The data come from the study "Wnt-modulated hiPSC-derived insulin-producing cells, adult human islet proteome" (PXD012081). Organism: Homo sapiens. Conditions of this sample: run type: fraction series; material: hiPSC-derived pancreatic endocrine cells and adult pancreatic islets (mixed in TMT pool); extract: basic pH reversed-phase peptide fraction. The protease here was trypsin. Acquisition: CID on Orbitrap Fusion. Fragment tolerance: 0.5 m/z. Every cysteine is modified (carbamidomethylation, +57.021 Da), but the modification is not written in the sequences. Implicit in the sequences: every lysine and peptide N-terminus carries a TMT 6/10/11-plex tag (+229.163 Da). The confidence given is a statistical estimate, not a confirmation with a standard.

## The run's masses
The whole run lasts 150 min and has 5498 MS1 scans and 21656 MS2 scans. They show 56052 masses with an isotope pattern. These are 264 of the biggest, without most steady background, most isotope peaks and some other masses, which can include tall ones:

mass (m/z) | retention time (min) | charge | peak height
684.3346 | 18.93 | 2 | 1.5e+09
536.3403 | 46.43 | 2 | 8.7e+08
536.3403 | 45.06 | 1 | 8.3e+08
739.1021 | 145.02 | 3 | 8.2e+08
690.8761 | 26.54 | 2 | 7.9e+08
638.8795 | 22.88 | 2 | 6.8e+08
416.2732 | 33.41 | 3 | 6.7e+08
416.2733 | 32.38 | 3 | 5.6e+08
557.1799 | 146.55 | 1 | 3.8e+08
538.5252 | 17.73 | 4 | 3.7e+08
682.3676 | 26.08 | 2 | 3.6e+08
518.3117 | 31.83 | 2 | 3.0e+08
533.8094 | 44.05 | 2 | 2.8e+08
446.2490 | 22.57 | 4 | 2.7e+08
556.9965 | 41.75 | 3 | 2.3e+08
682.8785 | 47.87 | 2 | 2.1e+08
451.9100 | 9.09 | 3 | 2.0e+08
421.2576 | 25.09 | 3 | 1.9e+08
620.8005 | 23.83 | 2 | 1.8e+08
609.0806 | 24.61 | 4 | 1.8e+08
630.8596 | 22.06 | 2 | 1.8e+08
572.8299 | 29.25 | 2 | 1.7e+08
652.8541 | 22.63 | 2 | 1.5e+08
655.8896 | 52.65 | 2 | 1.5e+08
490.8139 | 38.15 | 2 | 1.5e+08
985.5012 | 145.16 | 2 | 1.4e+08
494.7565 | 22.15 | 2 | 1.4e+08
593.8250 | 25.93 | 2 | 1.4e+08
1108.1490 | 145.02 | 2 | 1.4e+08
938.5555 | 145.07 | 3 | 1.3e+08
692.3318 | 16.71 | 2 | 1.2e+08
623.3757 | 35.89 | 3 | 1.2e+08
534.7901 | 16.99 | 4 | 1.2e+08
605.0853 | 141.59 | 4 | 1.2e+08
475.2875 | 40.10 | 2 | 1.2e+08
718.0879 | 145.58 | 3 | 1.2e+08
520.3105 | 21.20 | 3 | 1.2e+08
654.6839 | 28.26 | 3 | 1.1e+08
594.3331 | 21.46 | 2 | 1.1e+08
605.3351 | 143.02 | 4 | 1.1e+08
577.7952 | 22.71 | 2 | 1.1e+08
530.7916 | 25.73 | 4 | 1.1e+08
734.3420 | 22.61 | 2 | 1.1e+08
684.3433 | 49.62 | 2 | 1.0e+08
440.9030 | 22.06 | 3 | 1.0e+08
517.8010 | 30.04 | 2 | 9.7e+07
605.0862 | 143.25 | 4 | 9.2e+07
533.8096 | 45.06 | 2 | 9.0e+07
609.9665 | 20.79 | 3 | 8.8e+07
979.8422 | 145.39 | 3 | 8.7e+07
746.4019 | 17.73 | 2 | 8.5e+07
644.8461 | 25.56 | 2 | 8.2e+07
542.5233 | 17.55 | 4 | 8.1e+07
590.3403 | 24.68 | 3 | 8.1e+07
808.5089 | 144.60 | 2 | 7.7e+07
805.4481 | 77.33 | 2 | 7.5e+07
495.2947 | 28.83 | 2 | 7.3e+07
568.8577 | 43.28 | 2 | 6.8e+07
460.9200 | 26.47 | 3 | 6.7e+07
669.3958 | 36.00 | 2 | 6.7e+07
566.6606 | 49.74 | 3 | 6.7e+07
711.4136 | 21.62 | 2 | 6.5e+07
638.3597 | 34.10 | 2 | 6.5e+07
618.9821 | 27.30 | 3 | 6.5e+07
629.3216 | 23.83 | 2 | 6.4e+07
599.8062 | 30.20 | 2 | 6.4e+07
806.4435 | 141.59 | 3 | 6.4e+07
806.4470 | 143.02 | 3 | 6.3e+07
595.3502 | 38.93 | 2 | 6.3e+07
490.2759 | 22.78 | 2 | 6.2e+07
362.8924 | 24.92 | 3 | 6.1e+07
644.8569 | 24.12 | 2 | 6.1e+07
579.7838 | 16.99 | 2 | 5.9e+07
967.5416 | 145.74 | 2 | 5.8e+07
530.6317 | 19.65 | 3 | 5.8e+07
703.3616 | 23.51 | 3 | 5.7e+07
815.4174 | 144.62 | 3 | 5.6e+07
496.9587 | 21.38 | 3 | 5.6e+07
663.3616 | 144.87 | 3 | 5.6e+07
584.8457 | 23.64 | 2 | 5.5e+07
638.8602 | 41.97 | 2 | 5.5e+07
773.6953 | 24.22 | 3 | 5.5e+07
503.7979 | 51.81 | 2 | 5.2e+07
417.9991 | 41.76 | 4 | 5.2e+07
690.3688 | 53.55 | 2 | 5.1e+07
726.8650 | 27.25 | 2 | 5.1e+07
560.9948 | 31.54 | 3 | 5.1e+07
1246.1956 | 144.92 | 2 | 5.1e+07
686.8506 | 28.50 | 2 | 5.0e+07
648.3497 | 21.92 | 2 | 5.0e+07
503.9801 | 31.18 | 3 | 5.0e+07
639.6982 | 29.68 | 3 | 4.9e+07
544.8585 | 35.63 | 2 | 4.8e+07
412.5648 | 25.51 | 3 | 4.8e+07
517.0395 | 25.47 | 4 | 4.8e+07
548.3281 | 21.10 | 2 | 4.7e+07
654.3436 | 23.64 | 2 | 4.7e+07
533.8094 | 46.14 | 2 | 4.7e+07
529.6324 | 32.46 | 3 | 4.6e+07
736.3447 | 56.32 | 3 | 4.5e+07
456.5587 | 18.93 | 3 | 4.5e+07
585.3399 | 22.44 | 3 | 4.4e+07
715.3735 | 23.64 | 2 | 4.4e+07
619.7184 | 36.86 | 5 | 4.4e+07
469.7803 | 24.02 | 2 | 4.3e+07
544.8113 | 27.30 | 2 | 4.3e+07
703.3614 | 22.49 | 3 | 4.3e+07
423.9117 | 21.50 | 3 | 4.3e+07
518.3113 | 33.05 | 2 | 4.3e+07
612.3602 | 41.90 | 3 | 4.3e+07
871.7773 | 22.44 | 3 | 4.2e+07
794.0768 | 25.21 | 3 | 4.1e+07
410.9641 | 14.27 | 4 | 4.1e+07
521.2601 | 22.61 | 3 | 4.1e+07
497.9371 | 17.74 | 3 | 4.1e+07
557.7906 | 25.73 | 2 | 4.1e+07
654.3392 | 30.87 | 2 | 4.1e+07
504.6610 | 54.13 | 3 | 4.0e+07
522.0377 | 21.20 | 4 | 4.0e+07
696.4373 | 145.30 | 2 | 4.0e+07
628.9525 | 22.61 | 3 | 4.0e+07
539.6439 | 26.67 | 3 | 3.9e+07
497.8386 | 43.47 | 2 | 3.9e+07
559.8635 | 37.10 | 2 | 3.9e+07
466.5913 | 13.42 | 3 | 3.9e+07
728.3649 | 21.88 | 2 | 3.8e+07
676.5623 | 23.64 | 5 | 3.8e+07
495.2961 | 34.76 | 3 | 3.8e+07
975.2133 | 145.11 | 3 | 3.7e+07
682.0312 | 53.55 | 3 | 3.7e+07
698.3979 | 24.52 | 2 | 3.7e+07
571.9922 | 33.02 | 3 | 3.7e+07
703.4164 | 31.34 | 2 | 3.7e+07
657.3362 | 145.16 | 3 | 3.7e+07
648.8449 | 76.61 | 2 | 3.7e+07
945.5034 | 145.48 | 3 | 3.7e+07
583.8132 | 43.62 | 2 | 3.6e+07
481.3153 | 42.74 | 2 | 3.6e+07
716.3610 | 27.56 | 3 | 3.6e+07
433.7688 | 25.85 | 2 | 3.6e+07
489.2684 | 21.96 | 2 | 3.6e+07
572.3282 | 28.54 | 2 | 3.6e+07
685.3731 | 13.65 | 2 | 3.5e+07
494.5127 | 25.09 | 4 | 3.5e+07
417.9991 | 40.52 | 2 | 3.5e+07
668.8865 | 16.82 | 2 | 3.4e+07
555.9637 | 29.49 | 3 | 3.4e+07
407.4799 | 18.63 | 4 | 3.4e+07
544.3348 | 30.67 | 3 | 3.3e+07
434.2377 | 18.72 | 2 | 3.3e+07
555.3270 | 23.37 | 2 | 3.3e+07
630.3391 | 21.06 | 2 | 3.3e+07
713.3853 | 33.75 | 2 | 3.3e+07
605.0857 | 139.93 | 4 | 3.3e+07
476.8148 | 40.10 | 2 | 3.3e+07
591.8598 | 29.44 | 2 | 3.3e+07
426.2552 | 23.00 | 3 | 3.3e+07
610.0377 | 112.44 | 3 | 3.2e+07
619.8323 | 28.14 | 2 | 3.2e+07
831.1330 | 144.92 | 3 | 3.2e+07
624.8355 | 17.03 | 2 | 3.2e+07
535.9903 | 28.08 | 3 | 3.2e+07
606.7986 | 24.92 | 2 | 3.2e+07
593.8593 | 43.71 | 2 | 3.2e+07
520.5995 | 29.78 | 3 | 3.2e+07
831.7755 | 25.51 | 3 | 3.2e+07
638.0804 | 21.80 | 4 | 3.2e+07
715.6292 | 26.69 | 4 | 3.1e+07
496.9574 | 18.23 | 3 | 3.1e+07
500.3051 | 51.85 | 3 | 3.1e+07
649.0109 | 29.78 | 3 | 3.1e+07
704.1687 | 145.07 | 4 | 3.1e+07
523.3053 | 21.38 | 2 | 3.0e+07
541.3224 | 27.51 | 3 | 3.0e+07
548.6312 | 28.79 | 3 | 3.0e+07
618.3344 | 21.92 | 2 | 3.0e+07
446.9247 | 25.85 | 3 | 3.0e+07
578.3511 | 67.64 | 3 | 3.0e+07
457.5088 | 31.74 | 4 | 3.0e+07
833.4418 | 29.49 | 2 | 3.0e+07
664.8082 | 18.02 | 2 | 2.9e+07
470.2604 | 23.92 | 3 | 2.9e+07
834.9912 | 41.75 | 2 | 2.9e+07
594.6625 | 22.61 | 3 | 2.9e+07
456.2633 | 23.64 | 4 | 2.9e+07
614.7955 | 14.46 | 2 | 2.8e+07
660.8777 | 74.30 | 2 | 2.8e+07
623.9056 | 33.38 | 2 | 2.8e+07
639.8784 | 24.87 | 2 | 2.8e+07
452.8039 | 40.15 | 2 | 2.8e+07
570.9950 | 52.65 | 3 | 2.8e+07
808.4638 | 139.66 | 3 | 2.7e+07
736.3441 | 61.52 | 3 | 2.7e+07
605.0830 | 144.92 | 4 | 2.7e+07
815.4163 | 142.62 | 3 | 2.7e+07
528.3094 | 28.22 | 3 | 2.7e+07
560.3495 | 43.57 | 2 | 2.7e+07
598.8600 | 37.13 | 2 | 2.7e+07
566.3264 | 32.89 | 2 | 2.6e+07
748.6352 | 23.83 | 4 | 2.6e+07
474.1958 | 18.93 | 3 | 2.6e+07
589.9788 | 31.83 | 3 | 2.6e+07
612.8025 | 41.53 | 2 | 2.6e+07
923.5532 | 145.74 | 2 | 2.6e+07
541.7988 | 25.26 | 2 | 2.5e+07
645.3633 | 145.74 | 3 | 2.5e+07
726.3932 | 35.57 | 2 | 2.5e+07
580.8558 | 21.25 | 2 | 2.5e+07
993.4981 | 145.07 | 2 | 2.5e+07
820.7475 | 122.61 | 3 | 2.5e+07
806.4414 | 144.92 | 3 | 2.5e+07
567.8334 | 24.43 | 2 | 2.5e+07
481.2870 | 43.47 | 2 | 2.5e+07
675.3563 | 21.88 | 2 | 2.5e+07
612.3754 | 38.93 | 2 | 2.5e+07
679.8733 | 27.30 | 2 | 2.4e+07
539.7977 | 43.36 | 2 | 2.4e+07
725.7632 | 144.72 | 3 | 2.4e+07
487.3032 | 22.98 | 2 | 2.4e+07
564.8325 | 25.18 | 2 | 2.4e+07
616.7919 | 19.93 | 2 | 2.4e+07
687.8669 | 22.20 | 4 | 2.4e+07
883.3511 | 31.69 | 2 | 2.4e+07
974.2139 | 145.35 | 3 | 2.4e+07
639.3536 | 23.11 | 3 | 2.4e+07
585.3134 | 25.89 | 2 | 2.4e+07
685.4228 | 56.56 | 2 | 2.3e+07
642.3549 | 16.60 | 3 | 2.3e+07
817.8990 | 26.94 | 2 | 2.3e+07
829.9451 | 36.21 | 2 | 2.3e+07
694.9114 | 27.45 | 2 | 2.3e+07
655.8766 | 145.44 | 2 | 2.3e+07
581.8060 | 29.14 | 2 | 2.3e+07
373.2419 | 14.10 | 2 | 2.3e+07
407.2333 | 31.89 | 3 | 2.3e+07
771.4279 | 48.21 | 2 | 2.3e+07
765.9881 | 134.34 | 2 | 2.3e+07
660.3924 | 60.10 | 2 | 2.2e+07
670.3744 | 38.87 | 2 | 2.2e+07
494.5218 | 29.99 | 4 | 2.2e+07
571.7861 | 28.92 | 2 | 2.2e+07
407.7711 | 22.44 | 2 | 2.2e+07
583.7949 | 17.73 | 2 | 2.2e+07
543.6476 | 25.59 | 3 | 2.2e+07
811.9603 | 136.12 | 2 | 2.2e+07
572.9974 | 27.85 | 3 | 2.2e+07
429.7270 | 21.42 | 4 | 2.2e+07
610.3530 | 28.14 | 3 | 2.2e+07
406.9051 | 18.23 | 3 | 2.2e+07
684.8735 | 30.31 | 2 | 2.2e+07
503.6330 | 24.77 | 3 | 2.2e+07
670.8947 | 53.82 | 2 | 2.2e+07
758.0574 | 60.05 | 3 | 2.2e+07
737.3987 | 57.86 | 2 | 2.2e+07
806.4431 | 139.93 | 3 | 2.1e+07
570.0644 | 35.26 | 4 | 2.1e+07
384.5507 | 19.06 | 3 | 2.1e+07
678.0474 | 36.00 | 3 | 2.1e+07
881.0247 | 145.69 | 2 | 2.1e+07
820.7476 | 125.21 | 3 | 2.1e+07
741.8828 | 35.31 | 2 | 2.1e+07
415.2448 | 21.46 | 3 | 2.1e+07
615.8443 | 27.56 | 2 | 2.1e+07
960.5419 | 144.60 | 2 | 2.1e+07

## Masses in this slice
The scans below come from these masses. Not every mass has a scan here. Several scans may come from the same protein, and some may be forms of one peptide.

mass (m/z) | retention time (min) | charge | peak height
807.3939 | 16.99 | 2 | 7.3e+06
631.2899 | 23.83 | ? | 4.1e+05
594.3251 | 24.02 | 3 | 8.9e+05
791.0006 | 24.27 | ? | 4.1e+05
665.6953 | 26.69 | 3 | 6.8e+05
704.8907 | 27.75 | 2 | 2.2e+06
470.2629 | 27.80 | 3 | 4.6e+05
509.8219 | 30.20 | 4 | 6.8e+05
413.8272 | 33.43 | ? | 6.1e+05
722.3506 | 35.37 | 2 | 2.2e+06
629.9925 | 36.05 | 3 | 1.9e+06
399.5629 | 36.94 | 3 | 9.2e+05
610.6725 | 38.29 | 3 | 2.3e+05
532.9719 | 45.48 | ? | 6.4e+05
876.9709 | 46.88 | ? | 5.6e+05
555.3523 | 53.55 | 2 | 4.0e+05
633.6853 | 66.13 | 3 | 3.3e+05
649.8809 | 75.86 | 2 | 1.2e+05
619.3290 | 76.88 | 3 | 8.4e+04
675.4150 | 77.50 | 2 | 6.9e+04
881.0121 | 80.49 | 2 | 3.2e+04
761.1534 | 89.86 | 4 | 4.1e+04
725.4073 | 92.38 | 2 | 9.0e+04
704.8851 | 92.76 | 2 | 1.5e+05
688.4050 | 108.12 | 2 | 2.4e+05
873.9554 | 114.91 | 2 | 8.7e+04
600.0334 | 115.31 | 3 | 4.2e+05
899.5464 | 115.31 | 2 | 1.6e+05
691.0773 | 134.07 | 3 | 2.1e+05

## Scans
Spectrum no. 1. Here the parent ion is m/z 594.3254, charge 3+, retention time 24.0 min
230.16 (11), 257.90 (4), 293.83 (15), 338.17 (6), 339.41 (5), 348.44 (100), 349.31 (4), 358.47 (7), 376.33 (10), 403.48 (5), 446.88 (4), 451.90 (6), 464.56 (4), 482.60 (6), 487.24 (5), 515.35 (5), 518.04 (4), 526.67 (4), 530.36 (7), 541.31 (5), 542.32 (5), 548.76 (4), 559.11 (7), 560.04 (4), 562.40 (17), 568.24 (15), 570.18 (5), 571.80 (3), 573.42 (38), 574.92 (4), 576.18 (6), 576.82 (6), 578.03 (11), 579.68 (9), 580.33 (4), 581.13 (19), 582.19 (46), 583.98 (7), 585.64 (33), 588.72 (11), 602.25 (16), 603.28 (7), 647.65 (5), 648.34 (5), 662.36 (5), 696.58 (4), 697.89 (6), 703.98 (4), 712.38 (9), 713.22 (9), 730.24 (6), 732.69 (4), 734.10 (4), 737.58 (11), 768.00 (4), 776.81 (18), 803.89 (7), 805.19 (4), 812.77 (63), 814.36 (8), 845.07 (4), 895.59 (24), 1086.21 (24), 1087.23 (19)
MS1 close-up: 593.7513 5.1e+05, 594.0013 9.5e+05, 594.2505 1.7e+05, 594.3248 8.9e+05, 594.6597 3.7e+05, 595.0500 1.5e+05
Interpreted peaks:
376.33: y(1) +K
348.44: y(3)^2 +YR
487.24: b(2) +QE
602.25: b(3) +D
730.24: b(4) +Q
515.35: y(2)-17
712.38: y(9)^2 or b(4)-18
588.72: parent-18^3
603.28: b(3) isotope
Top candidate: QEDQLQDYRK
Match confidence: 90%
Protein: Protein GOLM2 (GOLM2, Q6P4E1)

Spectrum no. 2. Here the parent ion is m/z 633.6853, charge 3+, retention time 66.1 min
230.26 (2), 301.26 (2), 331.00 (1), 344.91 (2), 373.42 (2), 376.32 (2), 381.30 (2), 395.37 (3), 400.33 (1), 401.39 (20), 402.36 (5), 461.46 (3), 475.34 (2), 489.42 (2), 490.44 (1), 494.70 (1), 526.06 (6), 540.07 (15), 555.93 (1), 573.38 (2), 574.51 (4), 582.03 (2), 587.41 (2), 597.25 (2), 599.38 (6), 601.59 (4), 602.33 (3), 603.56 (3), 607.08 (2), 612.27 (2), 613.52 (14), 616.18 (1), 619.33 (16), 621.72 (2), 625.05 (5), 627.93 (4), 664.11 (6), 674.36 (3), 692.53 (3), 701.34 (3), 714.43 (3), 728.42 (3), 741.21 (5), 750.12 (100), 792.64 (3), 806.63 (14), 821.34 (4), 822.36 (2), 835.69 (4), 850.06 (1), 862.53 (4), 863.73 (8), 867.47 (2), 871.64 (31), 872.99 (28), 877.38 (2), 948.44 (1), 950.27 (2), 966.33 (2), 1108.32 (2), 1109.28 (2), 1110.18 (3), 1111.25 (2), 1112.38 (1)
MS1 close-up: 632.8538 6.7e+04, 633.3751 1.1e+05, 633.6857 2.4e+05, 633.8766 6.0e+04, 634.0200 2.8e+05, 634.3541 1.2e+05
Interpreted peaks:
401.39: y(3) +ILR
674.36: y(6) +TGD
821.34: y(7) +F
395.37: b(3)^2 +KTT
475.34: b(4)^2 +C
540.07: b(5)^2 +E
613.52: b(6)^2 +F
664.11: b(7)^2 +T
692.53: b(8)^2 +G
750.12: b(9)^2 +D
806.63: b(10)^2 +I
402.36: y(3) isotope
822.36: y(7) isotope
Top candidate: KTTCEFTGDILR
Match confidence: 99%
Protein: V-type proton ATPase subunit B, kidney isoform (ATP6V1B1, P15313)

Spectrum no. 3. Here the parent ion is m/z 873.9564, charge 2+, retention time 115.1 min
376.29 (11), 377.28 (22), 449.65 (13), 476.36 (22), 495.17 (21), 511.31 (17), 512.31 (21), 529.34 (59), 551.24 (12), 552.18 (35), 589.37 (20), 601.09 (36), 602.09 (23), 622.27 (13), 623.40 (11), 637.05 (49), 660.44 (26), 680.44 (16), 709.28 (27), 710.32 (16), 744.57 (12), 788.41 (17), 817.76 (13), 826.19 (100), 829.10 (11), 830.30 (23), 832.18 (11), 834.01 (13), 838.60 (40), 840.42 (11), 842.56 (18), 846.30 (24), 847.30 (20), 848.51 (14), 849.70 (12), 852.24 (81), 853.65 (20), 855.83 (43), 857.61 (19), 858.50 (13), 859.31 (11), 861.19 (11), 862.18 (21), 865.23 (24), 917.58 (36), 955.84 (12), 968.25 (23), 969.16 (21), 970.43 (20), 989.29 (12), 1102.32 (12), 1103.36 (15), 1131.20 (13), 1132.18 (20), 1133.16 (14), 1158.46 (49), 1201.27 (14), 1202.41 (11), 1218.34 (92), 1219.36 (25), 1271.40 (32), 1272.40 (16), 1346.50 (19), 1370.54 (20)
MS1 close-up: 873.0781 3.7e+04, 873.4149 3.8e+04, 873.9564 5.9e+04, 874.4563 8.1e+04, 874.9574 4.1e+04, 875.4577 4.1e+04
Interpreted peaks:
529.34: y(4)
830.30: y(6) +WD
1158.46: y(9) +AQE
1271.40: y(10) +L
1370.54: y(11) +V
377.28: b(1) +F
476.36: b(2) +V
589.37: b(3) +L
660.44: b(4) +A
788.41: b(5) +Q
917.58: b(6) +E
511.31: y(4)-18
512.31: y(4)-17
865.23: parent-18^2
1272.40: y(10) isotope
Top candidate: FVLAQEWDQPER
Match confidence: 99%
Protein: Integral membrane protein DGCR2/IDD (DGCR2, P98153)

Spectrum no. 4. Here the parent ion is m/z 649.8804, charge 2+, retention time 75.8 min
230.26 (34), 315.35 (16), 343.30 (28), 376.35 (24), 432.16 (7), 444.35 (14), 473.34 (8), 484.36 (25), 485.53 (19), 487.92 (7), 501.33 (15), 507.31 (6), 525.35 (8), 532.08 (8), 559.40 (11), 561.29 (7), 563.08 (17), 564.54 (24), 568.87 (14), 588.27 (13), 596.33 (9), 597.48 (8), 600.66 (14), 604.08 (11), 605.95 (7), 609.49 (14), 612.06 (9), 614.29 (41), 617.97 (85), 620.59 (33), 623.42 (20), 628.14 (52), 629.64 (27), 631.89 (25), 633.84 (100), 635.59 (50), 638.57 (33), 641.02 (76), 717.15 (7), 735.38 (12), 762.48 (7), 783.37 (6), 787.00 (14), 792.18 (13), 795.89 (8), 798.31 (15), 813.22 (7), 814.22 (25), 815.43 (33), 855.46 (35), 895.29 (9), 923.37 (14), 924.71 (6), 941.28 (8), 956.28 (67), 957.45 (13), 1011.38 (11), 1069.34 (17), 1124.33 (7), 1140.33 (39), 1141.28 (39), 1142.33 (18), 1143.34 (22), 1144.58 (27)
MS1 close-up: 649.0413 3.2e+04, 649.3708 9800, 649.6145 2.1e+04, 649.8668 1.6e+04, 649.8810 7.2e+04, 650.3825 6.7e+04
Interpreted peaks:
376.35: y(1) +K
507.31: y(2) +M
855.46: y(6)
343.30: b(1) +L
444.35: b(2) +T
501.33: b(3) +G
735.38: b(5) +FS
315.35: a(1)
473.34: a(3)
641.02: parent-18^2
Top candidate: LTGFSGMK
Match confidence: 98%
Protein: Selenide, water dikinase 2 (SEPHS2, Q99611)

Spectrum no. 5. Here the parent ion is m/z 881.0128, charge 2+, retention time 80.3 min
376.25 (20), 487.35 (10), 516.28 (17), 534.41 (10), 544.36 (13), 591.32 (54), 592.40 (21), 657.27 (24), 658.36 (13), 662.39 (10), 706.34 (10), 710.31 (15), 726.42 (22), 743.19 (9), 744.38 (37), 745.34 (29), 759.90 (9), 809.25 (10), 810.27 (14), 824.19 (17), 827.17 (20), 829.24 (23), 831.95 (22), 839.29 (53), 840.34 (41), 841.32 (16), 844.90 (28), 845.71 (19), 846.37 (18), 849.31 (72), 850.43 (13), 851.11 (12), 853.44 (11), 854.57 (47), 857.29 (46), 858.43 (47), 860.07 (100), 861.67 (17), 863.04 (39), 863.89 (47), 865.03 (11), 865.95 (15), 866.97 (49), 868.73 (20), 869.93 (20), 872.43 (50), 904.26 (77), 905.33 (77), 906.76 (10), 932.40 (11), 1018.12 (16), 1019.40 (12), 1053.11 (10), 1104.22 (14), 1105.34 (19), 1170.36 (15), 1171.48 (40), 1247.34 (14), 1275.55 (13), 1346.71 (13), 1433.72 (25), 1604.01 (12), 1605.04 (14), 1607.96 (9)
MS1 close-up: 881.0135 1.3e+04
Interpreted peaks:
376.25: y(1) +K
591.32: y(3) +SQ
706.34: y(4) +D
904.26: y(6) +PT
487.35: b(3) +VSA
544.36: b(4) +G
657.27: b(5) +L
744.38: b(6) +S
857.29: b(7) +I
1170.36: b(10) +PTD
726.42: b(6)-18
516.28: a(4)
592.40: y(3) isotope
658.36: b(5) isotope
Top candidate: VSAGLSIPTDSQK
Match confidence: 99%
Protein: Ectopic P granules protein 5 homolog (EPG5, Q9HCE0)

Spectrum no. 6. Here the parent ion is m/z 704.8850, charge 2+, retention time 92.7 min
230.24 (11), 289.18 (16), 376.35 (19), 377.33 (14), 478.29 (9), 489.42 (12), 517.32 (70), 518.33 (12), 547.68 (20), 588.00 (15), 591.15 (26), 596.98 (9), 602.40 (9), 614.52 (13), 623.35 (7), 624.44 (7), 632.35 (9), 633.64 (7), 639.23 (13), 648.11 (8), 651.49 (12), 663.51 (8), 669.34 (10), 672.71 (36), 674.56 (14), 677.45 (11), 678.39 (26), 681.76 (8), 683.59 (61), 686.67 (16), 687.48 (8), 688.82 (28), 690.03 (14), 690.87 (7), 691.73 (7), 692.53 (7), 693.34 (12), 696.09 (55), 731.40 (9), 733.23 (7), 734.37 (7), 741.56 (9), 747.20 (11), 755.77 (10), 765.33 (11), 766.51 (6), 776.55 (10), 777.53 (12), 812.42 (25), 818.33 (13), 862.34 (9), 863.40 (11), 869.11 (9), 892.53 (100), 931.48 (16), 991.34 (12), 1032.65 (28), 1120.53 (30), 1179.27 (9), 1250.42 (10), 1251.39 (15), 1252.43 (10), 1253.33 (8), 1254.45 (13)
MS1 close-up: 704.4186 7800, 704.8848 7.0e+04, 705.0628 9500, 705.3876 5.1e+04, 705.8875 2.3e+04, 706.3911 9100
Interpreted peaks:
289.18: y(3) +GGR
517.32: y(5) +VE
632.35: y(6) +D
731.40: y(7) +V
818.33: y(8) +S
931.48: y(9) +L
1032.65: y(10) +T
478.29: b(2) +FT
591.15: b(3) +L
678.39: b(4) +S
777.53: b(5) +V
892.53: b(6) +D
1120.53: b(8) +VE
696.09: parent-18^2
518.33: y(5) isotope
Top candidate: FTLSVDVEGGR
Match confidence: 99%
Protein: Phosphatidylinositol 3,4,5-trisphosphate 5-phosphatase 2 (INPPL1, O15357)

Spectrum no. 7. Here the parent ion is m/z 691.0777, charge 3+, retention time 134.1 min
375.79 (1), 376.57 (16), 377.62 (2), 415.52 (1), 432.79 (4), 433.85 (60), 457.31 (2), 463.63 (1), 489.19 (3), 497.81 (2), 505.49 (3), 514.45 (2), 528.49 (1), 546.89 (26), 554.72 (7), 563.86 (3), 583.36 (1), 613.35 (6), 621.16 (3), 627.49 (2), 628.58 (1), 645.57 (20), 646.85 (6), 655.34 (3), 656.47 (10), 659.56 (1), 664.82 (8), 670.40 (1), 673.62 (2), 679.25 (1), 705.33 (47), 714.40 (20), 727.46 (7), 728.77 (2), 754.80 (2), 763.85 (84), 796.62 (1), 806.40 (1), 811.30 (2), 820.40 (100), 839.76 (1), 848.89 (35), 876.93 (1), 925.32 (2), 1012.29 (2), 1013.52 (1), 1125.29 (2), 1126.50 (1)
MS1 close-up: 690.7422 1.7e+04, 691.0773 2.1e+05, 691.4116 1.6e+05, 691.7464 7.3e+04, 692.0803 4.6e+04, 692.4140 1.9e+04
Interpreted peaks:
376.57: y(1) +K
645.57: y(4) +VIG
613.35: b(4)
727.46: b(5) +N
621.16: b(10)^2
763.85: b(13)^2 +SVV
820.40: b(14)^2 +I
848.89: b(15)^2 +G
655.34: b(11)-18^2
705.33: b(12)-18^2
377.62: y(1) isotope
Top candidate: QVGVNPTSIDSVVIGK
Match confidence: 90%
Protein: Aprataxin (APTX, Q7Z2E3)

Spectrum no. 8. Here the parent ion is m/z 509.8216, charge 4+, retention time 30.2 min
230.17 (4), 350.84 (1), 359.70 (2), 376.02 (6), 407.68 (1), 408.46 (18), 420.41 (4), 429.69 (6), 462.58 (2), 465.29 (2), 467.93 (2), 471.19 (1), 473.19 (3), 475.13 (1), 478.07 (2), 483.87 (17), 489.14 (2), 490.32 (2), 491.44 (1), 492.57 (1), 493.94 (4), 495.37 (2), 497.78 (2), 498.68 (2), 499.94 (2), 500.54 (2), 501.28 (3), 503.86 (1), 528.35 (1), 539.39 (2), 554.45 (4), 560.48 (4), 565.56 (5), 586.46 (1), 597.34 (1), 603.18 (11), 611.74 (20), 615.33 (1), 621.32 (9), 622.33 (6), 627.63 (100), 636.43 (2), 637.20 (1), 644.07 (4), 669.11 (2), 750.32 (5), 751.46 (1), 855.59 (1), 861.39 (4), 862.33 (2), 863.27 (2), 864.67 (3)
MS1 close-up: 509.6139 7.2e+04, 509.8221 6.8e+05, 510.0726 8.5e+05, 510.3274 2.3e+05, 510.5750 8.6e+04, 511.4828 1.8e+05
Interpreted peaks:
750.32: y(4)
611.74: y(6)^2 +NK
408.46: b(3)^2 +LKD
644.07: b(5)^2 +NK
603.18: y(6)-17^2
751.46: y(4) isotope
Top candidate: LKDNKPNYK
Match confidence: 99%
Protein: Pescadillo homolog (PES1, O00541)

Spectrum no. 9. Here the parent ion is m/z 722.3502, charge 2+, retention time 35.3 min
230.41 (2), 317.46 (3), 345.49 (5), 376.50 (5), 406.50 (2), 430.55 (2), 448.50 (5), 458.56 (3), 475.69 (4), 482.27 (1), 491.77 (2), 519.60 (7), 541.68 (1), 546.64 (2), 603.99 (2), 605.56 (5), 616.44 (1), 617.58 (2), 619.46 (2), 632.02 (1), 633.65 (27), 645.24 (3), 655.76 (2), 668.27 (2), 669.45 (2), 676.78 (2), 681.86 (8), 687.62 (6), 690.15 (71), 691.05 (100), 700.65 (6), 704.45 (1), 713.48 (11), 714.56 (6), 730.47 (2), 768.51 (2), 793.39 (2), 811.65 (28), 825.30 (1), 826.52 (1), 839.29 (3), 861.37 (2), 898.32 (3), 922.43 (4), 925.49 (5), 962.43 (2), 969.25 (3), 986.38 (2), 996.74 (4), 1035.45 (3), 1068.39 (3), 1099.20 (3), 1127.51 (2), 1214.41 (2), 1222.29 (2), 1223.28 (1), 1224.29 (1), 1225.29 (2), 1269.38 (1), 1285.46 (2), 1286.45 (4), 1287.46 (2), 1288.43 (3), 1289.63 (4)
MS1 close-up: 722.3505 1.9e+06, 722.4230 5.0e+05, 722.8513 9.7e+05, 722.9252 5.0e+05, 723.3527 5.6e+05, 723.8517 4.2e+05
Interpreted peaks:
345.49: b(1) +D
458.56: b(2) +L
605.56: b(3) +M[+15.9949]
317.46: a(1)
713.48: parent-18^2
Top candidate: DLM[+15.9949]ANATCFR
Match confidence: 90%
Protein: Isoform A of Protein SON (SON, P18583-2)

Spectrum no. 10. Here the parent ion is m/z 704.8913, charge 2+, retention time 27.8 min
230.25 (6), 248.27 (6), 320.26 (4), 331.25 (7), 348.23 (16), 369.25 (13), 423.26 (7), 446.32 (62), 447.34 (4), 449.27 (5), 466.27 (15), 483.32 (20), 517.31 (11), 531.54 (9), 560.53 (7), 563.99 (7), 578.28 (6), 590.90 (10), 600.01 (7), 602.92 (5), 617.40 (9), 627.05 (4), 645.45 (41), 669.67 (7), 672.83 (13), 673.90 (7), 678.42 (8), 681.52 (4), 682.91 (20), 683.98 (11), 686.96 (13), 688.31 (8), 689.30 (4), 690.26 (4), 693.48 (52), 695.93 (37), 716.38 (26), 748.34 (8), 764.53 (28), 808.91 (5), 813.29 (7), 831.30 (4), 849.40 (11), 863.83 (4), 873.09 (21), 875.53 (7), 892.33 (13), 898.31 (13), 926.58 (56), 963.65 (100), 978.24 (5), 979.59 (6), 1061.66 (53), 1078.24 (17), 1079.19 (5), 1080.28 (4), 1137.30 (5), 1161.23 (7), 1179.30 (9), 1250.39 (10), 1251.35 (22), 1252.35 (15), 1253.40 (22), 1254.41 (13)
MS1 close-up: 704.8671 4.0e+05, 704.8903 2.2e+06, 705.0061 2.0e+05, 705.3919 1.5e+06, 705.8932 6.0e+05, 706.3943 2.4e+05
Interpreted peaks:
483.32: y(5)
693.48: y(7) +PL
764.53: y(8) +A
963.65: y(10) +AQ
331.25: b(1) +T
446.32: b(2) +D
517.31: b(3) +A
645.45: b(4) +Q
716.38: b(5) +A
926.58: b(7) +PL
369.25: y(4)-17
466.27: y(5)-17
875.53: y(9)-17
617.40: a(4)
695.93: parent-18^2
447.34: b(2) isotope
Top candidate: TDAQAPLPGGPR
Match confidence: 99%
Protein: Solute carrier family 67 member A1 (SLC67A1, Q96BI1)

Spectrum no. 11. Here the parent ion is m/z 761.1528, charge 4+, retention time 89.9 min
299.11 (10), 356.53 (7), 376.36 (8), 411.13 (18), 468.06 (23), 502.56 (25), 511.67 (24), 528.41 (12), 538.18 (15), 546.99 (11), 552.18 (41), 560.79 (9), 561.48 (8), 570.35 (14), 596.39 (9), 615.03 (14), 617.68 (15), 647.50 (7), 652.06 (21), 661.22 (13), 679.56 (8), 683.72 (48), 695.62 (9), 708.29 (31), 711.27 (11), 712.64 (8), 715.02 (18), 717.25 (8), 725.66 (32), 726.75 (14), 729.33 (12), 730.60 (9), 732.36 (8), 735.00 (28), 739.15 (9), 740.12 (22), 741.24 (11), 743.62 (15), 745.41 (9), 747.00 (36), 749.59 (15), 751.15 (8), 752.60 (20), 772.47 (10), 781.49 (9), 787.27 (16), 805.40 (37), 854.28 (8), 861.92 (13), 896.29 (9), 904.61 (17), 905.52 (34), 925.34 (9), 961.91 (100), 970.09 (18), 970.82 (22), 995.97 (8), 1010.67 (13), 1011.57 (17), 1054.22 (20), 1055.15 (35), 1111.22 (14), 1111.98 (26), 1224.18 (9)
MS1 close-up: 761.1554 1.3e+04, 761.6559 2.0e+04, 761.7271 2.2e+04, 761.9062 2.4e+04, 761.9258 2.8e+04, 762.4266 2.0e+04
Interpreted peaks:
596.39: y(5)
711.27: y(6) +D
861.92: y(15)^2
961.91: y(17)^2 +LS
1111.98: y(20)^2 +NSV
787.27: y(21)^3 +H
570.35: b(4)
683.72: b(5) +L
468.06: b(7)^2 +HN
560.79: b(9)^2 +SV
617.68: b(10)^2 +L
661.22: b(11)^2 +S
717.25: b(12)^2 +L
995.97: b(17)^2
Top candidate: GPSVLHNSVLSLSNQVEQPDDRPPAR
Match confidence: 90%
Protein: A disintegrin and metalloproteinase with thrombospondin motifs 15 (ADAMTS15, Q8TE58)

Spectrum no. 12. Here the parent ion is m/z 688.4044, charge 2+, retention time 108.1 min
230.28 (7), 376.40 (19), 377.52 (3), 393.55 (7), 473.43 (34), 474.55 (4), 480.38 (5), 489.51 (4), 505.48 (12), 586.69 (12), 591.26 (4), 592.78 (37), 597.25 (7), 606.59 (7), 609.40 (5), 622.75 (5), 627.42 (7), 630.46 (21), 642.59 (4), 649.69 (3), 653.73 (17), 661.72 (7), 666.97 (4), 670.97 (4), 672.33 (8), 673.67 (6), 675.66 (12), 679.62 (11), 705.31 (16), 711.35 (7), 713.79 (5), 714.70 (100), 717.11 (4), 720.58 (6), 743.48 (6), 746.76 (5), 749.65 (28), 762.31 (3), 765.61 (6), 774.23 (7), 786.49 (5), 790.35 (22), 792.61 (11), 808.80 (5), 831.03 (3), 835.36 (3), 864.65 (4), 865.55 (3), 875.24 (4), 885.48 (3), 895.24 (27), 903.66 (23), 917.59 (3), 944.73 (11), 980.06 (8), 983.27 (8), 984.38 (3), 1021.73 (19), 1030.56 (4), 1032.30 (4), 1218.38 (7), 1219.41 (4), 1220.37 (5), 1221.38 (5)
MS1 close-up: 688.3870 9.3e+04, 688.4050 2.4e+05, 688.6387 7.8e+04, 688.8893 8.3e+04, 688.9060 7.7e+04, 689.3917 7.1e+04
Interpreted peaks:
376.40: y(1) +K
473.43: y(2) +P
586.69: y(3) +L
749.65: y(4) +Y
480.38: b(2) +YS
627.42: b(3) +F
790.35: b(4) +Y
903.66: b(5) +L
609.40: b(3)-18
885.48: b(5)-18
679.62: parent-18^2
377.52: y(1) isotope
474.55: y(2) isotope
Top candidate: YSFYLPK
Match confidence: 99%
Protein: A disintegrin and metalloproteinase with thrombospondin motifs 15 (ADAMTS15, Q8TE58)

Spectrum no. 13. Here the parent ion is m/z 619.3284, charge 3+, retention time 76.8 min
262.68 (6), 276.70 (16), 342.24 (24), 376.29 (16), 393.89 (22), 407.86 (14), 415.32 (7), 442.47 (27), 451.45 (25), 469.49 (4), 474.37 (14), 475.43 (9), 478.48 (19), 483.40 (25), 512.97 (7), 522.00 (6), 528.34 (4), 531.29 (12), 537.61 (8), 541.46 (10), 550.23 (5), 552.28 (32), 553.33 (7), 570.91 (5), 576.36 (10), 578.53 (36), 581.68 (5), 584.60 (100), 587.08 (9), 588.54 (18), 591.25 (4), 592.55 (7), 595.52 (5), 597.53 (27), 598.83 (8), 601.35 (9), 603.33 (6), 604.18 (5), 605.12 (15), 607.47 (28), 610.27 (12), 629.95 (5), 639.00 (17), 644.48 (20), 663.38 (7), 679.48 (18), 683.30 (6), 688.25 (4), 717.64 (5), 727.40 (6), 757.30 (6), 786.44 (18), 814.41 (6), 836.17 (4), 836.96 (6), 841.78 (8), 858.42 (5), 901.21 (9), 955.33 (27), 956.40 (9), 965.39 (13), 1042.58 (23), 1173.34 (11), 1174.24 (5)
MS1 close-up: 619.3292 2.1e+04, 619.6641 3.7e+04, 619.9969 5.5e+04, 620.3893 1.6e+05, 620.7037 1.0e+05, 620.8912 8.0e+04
Interpreted peaks:
531.29: y(4)
858.42: y(7) +TLI
478.48: y(8)^2 +P
1042.58: y(9) +S
522.00: y(9)^2
415.32: b(2) +AN
552.28: b(3) +H
276.70: b(3)^2
683.30: b(4) +M
342.24: b(4)^2
814.41: b(5) +M
407.86: b(5)^2
451.45: b(6)^2 +S
550.23: b(8)^2 +PT
663.38: b(10)^2 +LI
727.40: b(11)^2 +Q
841.78: b(13)^2 +ID
578.53: y(10)-18^2
541.46: b(8)-18^2
786.44: a(5)
644.48: y(5) or y(11)-17^2
553.33: b(3) isotope
Top candidate: ANHMMSPTLIQIDR
Match confidence: 99%
Protein: A disintegrin and metalloproteinase with thrombospondin motifs 15 (ADAMTS15, Q8TE58)

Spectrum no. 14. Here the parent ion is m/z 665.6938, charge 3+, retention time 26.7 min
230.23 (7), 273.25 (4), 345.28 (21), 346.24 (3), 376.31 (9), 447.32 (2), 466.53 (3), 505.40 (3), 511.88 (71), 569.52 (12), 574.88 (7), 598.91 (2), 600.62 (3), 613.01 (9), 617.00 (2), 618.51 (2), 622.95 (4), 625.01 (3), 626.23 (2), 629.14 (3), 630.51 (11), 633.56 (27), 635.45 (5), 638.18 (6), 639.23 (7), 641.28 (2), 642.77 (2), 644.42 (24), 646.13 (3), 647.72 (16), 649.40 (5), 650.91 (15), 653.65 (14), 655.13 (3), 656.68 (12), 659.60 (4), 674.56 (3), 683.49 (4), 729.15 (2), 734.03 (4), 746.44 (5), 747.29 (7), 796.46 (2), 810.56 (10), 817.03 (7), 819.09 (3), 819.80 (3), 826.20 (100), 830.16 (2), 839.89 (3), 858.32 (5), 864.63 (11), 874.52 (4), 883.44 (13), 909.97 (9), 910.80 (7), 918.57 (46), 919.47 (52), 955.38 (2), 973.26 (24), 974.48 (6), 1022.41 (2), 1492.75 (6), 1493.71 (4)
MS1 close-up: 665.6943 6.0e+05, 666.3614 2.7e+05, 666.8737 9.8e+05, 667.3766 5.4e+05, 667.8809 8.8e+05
Interpreted peaks:
376.31: y(1) +K
505.40: y(2) +E
511.88: y(4)^2 +KC
569.52: y(5)^2 +D
683.49: y(7)^2 +VE
734.03: y(8)^2 +T
826.20: y(10)^2 +PS
345.28: b(1) +D
630.51: b(4) +PST
858.32: b(6) +VE
973.26: b(7) +D
810.56: b(10)^2 +KCE
Top candidate: DPSTVEDKCEK
Match confidence: 99%
Protein: Pancreatic secretory granule membrane major glycoprotein GP2 (GP2, P55259)

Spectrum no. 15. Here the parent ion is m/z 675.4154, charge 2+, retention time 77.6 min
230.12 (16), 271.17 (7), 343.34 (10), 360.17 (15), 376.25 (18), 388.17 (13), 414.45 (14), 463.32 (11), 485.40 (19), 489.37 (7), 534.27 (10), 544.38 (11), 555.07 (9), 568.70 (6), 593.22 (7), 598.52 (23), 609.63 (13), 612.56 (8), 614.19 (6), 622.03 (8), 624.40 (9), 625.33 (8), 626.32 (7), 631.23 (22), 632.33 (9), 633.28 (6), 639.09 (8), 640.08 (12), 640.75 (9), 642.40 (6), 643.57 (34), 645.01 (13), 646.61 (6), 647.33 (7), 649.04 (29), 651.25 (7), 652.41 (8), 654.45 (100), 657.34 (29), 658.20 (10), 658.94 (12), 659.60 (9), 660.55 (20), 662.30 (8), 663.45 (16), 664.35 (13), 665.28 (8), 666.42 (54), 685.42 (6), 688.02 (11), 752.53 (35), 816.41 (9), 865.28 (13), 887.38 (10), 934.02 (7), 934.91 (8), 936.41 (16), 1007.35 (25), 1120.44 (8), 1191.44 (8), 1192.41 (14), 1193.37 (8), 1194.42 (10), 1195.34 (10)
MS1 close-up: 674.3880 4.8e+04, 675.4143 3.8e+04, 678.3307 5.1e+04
Interpreted peaks:
376.25: y(1) +K
463.32: y(2) +S
534.27: y(3) +A
752.53: y(5) +SM
865.28: y(6) +I
936.41: y(7) +A
1007.35: y(8) +A
343.34: b(1) +I
414.45: b(2) +A
485.40: b(3) +A
598.52: b(4) +I
685.42: b(5) +S
816.41: b(6) +M
887.38: b(7) +A
647.33: y(4)-18
666.42: parent-18^2
Top candidate: IAAISMASK
Match confidence: 99%
Protein: Transcriptional repressor NF-X1 (NFX1, Q12986)

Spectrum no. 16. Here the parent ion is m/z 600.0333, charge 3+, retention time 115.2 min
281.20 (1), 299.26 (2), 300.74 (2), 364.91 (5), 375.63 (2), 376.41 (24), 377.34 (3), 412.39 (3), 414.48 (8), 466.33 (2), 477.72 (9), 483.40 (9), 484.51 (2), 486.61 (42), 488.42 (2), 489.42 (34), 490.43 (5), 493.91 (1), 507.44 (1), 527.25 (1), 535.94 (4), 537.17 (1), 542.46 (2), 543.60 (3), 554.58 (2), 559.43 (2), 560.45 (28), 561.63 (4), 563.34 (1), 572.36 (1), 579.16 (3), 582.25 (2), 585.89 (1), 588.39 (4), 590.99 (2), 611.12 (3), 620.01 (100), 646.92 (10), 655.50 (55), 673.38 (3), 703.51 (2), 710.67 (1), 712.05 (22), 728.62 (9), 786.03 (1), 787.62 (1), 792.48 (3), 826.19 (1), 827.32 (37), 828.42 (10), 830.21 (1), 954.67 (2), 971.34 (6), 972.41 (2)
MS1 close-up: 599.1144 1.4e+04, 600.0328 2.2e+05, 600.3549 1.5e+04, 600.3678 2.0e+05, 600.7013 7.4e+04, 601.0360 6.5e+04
Interpreted peaks:
376.41: y(1) +K
489.42: y(2) +L
560.45: y(3) +A
673.38: y(4) +L
486.61: y(7)^2 +PSN
535.94: y(8)^2 +V
728.62: b(4)
827.32: b(5) +V
414.48: b(5)^2
620.01: b(9)^2
590.99: y(9)-18^2
554.58: b(8)-18^2
611.12: b(9)-18^2
477.72: y(7)-18^2 or y(7)-17^2
655.50: b(10)^2 or y(4)-18
377.34: y(1) isotope
490.43: y(2) isotope
561.63: y(3) isotope
828.42: b(5) isotope
Top candidate: EQIQVPSNLALK
Match confidence: 99%
Protein: Ras-related protein Rab-33A (RAB33A, Q14088)

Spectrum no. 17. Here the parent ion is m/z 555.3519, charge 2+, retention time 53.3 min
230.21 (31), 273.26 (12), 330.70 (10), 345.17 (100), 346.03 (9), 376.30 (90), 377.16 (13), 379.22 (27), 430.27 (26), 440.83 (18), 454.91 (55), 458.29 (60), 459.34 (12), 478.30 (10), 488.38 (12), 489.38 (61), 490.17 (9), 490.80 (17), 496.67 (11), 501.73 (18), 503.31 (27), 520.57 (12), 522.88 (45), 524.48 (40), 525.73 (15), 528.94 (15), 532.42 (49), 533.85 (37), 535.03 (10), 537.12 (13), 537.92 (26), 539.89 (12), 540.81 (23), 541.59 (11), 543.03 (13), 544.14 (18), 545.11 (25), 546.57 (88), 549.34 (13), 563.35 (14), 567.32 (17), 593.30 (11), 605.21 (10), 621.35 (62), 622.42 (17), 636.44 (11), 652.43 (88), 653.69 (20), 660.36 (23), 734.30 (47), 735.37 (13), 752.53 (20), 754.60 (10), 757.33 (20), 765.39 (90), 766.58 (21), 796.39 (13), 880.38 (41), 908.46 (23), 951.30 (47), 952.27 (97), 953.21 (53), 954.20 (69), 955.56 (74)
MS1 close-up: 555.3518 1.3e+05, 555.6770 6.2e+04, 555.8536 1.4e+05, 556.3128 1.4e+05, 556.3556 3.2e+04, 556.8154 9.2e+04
Interpreted peaks: none made
Top candidate: unidentified

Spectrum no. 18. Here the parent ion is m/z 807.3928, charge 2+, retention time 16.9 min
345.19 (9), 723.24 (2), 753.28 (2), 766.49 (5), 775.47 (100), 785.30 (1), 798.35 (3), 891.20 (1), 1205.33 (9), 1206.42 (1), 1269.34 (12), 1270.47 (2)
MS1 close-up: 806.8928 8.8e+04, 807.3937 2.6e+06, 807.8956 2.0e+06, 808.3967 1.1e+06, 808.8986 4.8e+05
Interpreted peaks:
723.24: b(5)
345.19: y(3) or b(1)
1269.34: b(10) or y(12)
798.35: parent-18^2
Top candidate: N[+0.9840]GYGTPM[+15.9949]TSNAVR
Match confidence: 60%
Next best: N[+0.9840]GYGTP[+15.9949]MTSNAVR (10%); none of these (30%)
Protein: Junctional adhesion molecule A (F11R, Q9Y624), if the peptide is right

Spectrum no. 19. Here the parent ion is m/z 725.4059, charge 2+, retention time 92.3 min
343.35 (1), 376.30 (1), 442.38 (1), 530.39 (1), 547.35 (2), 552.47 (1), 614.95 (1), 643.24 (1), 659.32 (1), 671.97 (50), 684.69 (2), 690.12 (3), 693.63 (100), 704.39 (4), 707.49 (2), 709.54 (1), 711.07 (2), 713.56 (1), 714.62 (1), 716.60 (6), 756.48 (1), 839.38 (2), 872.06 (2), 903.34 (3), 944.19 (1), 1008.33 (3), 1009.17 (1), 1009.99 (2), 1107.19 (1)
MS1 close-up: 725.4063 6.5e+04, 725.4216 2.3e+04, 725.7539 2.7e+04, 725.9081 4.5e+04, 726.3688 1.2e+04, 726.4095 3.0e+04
Interpreted peaks:
1008.33: y(8)
716.60: parent-18^2
1009.17: y(8) isotope
Top candidate: LVSNLM[+15.9949]PFQR
Match confidence: 90%
Protein: SWI/SNF-related matrix-associated actin-dependent regulator of chromatin subfamily A-like protein 1 (SMARCAL1, Q9NZC9)

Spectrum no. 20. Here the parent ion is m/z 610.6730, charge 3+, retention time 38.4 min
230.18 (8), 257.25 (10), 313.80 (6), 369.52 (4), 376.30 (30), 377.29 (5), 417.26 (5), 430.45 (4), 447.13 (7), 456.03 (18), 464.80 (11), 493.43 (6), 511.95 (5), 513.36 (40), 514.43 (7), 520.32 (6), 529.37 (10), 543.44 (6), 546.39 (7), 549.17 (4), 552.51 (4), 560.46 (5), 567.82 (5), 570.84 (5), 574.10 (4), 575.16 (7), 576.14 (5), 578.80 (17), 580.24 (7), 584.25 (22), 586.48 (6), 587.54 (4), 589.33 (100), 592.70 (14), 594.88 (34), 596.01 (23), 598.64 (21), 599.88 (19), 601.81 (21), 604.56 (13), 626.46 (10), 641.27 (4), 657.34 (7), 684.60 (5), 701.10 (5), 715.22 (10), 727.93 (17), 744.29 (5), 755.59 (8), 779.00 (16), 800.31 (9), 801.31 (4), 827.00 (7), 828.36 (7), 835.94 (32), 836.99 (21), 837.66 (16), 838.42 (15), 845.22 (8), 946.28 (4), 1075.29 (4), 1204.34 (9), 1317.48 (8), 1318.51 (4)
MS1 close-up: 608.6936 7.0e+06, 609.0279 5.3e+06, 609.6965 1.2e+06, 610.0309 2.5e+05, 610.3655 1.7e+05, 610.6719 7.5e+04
Interpreted peaks:
376.30: y(1) +K
513.36: y(2) +H
257.25: y(2)^2
626.46: y(3) +L
313.80: y(3)^2
755.59: y(4) +E
493.43: y(6)^2 +TE
701.10: y(10)^2
430.45: b(2) +AE
543.44: b(3) +L
657.34: b(4) +N
744.29: b(5) +S
727.93: b(11)^2
464.80: b(7)-18^2
529.37: b(8)-18^2
578.80: y(8)-17^2 or y(8)-18^2
377.29: y(1) isotope
514.43: y(2) isotope
Top candidate: AELNSTTEELHK
Match confidence: 99%
Protein: Kinesin-like protein KIF20A (KIF20A, O95235)

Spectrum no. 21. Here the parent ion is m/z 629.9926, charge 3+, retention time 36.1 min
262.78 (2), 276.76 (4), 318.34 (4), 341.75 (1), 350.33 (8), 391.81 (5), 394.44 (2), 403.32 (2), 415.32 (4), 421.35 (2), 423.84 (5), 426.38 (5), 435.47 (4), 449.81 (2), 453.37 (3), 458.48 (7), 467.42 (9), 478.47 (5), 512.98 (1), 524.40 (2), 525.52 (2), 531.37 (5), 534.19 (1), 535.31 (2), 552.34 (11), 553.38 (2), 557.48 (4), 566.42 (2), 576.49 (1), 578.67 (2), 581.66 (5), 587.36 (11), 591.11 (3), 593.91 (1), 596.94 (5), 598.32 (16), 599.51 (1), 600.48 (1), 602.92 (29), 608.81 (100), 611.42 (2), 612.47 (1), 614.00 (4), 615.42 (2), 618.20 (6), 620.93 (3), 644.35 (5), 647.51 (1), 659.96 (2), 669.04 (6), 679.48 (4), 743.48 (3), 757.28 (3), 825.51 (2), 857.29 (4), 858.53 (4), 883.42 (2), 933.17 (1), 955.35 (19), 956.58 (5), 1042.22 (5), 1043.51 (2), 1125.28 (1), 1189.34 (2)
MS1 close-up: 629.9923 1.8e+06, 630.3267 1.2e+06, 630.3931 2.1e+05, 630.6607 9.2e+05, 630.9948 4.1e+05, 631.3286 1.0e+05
Against scan 13, this peptide measures about 31.99 Da heavier. Recurring here: scan 13's b(2), b(3), b(3)^2, y(4), y(7) and y(8)^2. Moved by the same mass, divided by the ion's charge: scan 13's b(5)^2 to 423.84, b(6)^2 to 467.42, b(10)^2 to 679.48, b(11)^2 to 743.48.
Interpreted peaks:
403.32: y(3) +IDR
531.37: y(4) +Q
644.35: y(5) +I
858.53: y(7) +TL
955.35: y(8) +P
478.47: y(8)^2
669.04: y(11)^2 +M[+15.9949]M[+15.9949]S
415.32: b(2) +AN
552.34: b(3) +H
276.76: b(3)^2
350.33: b(4)^2 +M[+15.9949]
423.84: b(5)^2 +M[+15.9949]
467.42: b(6)^2 +S
679.48: b(10)^2
743.48: b(11)^2 +Q
535.31: b(3)-17
553.38: b(3) isotope
Top candidate: ANHM[+15.9949]M[+15.9949]SPTLIQIDR
Match confidence: 99%
Protein: A disintegrin and metalloproteinase with thrombospondin motifs 15 (ADAMTS15, Q8TE58)

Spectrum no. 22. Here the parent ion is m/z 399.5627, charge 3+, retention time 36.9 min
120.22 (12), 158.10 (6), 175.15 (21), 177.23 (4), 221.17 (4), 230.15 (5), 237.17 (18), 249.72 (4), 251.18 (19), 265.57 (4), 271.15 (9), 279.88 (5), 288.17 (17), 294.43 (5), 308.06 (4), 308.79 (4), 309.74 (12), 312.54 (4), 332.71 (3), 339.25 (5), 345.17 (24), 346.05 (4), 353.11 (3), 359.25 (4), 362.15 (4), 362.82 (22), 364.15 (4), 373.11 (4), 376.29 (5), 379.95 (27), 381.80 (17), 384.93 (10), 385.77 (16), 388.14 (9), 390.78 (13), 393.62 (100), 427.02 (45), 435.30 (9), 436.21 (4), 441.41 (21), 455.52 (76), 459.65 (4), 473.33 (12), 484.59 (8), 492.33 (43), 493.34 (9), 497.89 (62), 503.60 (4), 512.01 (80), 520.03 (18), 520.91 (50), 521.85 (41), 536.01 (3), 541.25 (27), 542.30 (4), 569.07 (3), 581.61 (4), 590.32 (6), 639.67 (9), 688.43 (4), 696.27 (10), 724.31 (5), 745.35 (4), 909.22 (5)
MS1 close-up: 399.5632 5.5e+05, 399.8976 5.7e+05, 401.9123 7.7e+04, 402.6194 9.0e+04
Interpreted peaks:
175.15: y(1) +R
288.17: y(2) +I
435.30: y(3) +F
492.33: y(4) +G
696.27: y(6) +GF
427.02: y(7)^2 +R
345.17: b(1) +D
251.18: b(2)^2 +R
353.11: b(4)^2 +GF
381.80: b(5)^2 +G
455.52: b(6)^2 +F
512.01: b(7)^2 +I
158.10: y(1)-17
271.15: y(2)-17
541.25: b(3)-17
473.33: a(2)
393.62: parent-18^3
120.22: imm F
493.34: y(4) isotope
542.30: b(3)-17 isotope
Top candidate: DRGFGFIR
Match confidence: 99%
Protein: Paraspeckle component 1 (PSPC1, Q8WXF1)

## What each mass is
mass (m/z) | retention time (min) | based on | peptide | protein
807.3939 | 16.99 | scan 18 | N[+0.9840]GYGTPM[+15.9949]TSNAVR (uncertain) | F11R, if the peptide is right
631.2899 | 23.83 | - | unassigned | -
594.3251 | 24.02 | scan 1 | QEDQLQDYRK | GOLM2
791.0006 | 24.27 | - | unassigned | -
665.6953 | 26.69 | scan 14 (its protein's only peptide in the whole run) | DPSTVEDKCEK | GP2 (rests on one peptide)
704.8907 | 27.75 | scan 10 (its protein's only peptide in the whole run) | TDAQAPLPGGPR | SLC67A1 (rests on one peptide)
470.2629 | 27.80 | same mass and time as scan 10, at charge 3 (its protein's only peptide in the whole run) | TDAQAPLPGGPR | SLC67A1 (rests on one peptide)
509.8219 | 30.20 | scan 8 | LKDNKPNYK | PES1
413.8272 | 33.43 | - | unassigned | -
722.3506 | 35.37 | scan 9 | DLM[+15.9949]ANATCFR | SON
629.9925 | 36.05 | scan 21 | ANHM[+15.9949]M[+15.9949]SPTLIQIDR | ADAMTS15
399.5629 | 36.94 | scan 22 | DRGFGFIR | PSPC1
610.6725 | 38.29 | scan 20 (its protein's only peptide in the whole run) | AELNSTTEELHK | KIF20A (rests on one peptide)
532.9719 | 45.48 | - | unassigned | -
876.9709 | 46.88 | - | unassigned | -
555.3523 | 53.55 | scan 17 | unassigned | -
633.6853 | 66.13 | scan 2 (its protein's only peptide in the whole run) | KTTCEFTGDILR | ATP6V1B1 (rests on one peptide)
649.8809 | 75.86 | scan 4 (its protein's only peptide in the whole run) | LTGFSGMK | SEPHS2 (rests on one peptide)
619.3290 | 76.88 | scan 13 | ANHMMSPTLIQIDR | ADAMTS15
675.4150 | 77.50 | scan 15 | IAAISMASK | NFX1
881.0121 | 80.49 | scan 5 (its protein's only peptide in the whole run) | VSAGLSIPTDSQK | EPG5 (rests on one peptide)
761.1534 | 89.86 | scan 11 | GPSVLHNSVLSLSNQVEQPDDRPPAR | ADAMTS15
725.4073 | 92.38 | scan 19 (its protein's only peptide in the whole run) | LVSNLM[+15.9949]PFQR | SMARCAL1 (rests on one peptide)
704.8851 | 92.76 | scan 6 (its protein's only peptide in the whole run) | FTLSVDVEGGR | INPPL1 (rests on one peptide)
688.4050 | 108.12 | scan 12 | YSFYLPK | ADAMTS15
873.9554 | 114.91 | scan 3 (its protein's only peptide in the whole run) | FVLAQEWDQPER | DGCR2 (rests on one peptide)
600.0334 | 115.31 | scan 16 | EQIQVPSNLALK | RAB33A
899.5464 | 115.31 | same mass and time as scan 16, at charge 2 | EQIQVPSNLALK | RAB33A
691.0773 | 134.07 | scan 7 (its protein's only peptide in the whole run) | QVGVNPTSIDSVVIGK | APTX (rests on one peptide)

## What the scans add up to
- Scans 11, 12, 13 and 21: 3 peptides of A disintegrin and metalloproteinase with thrombospondin motifs 15 (ADAMTS15, Q8TE58). These scans cover residues 386-399, 796-802 and 817-842 of its 950 residues.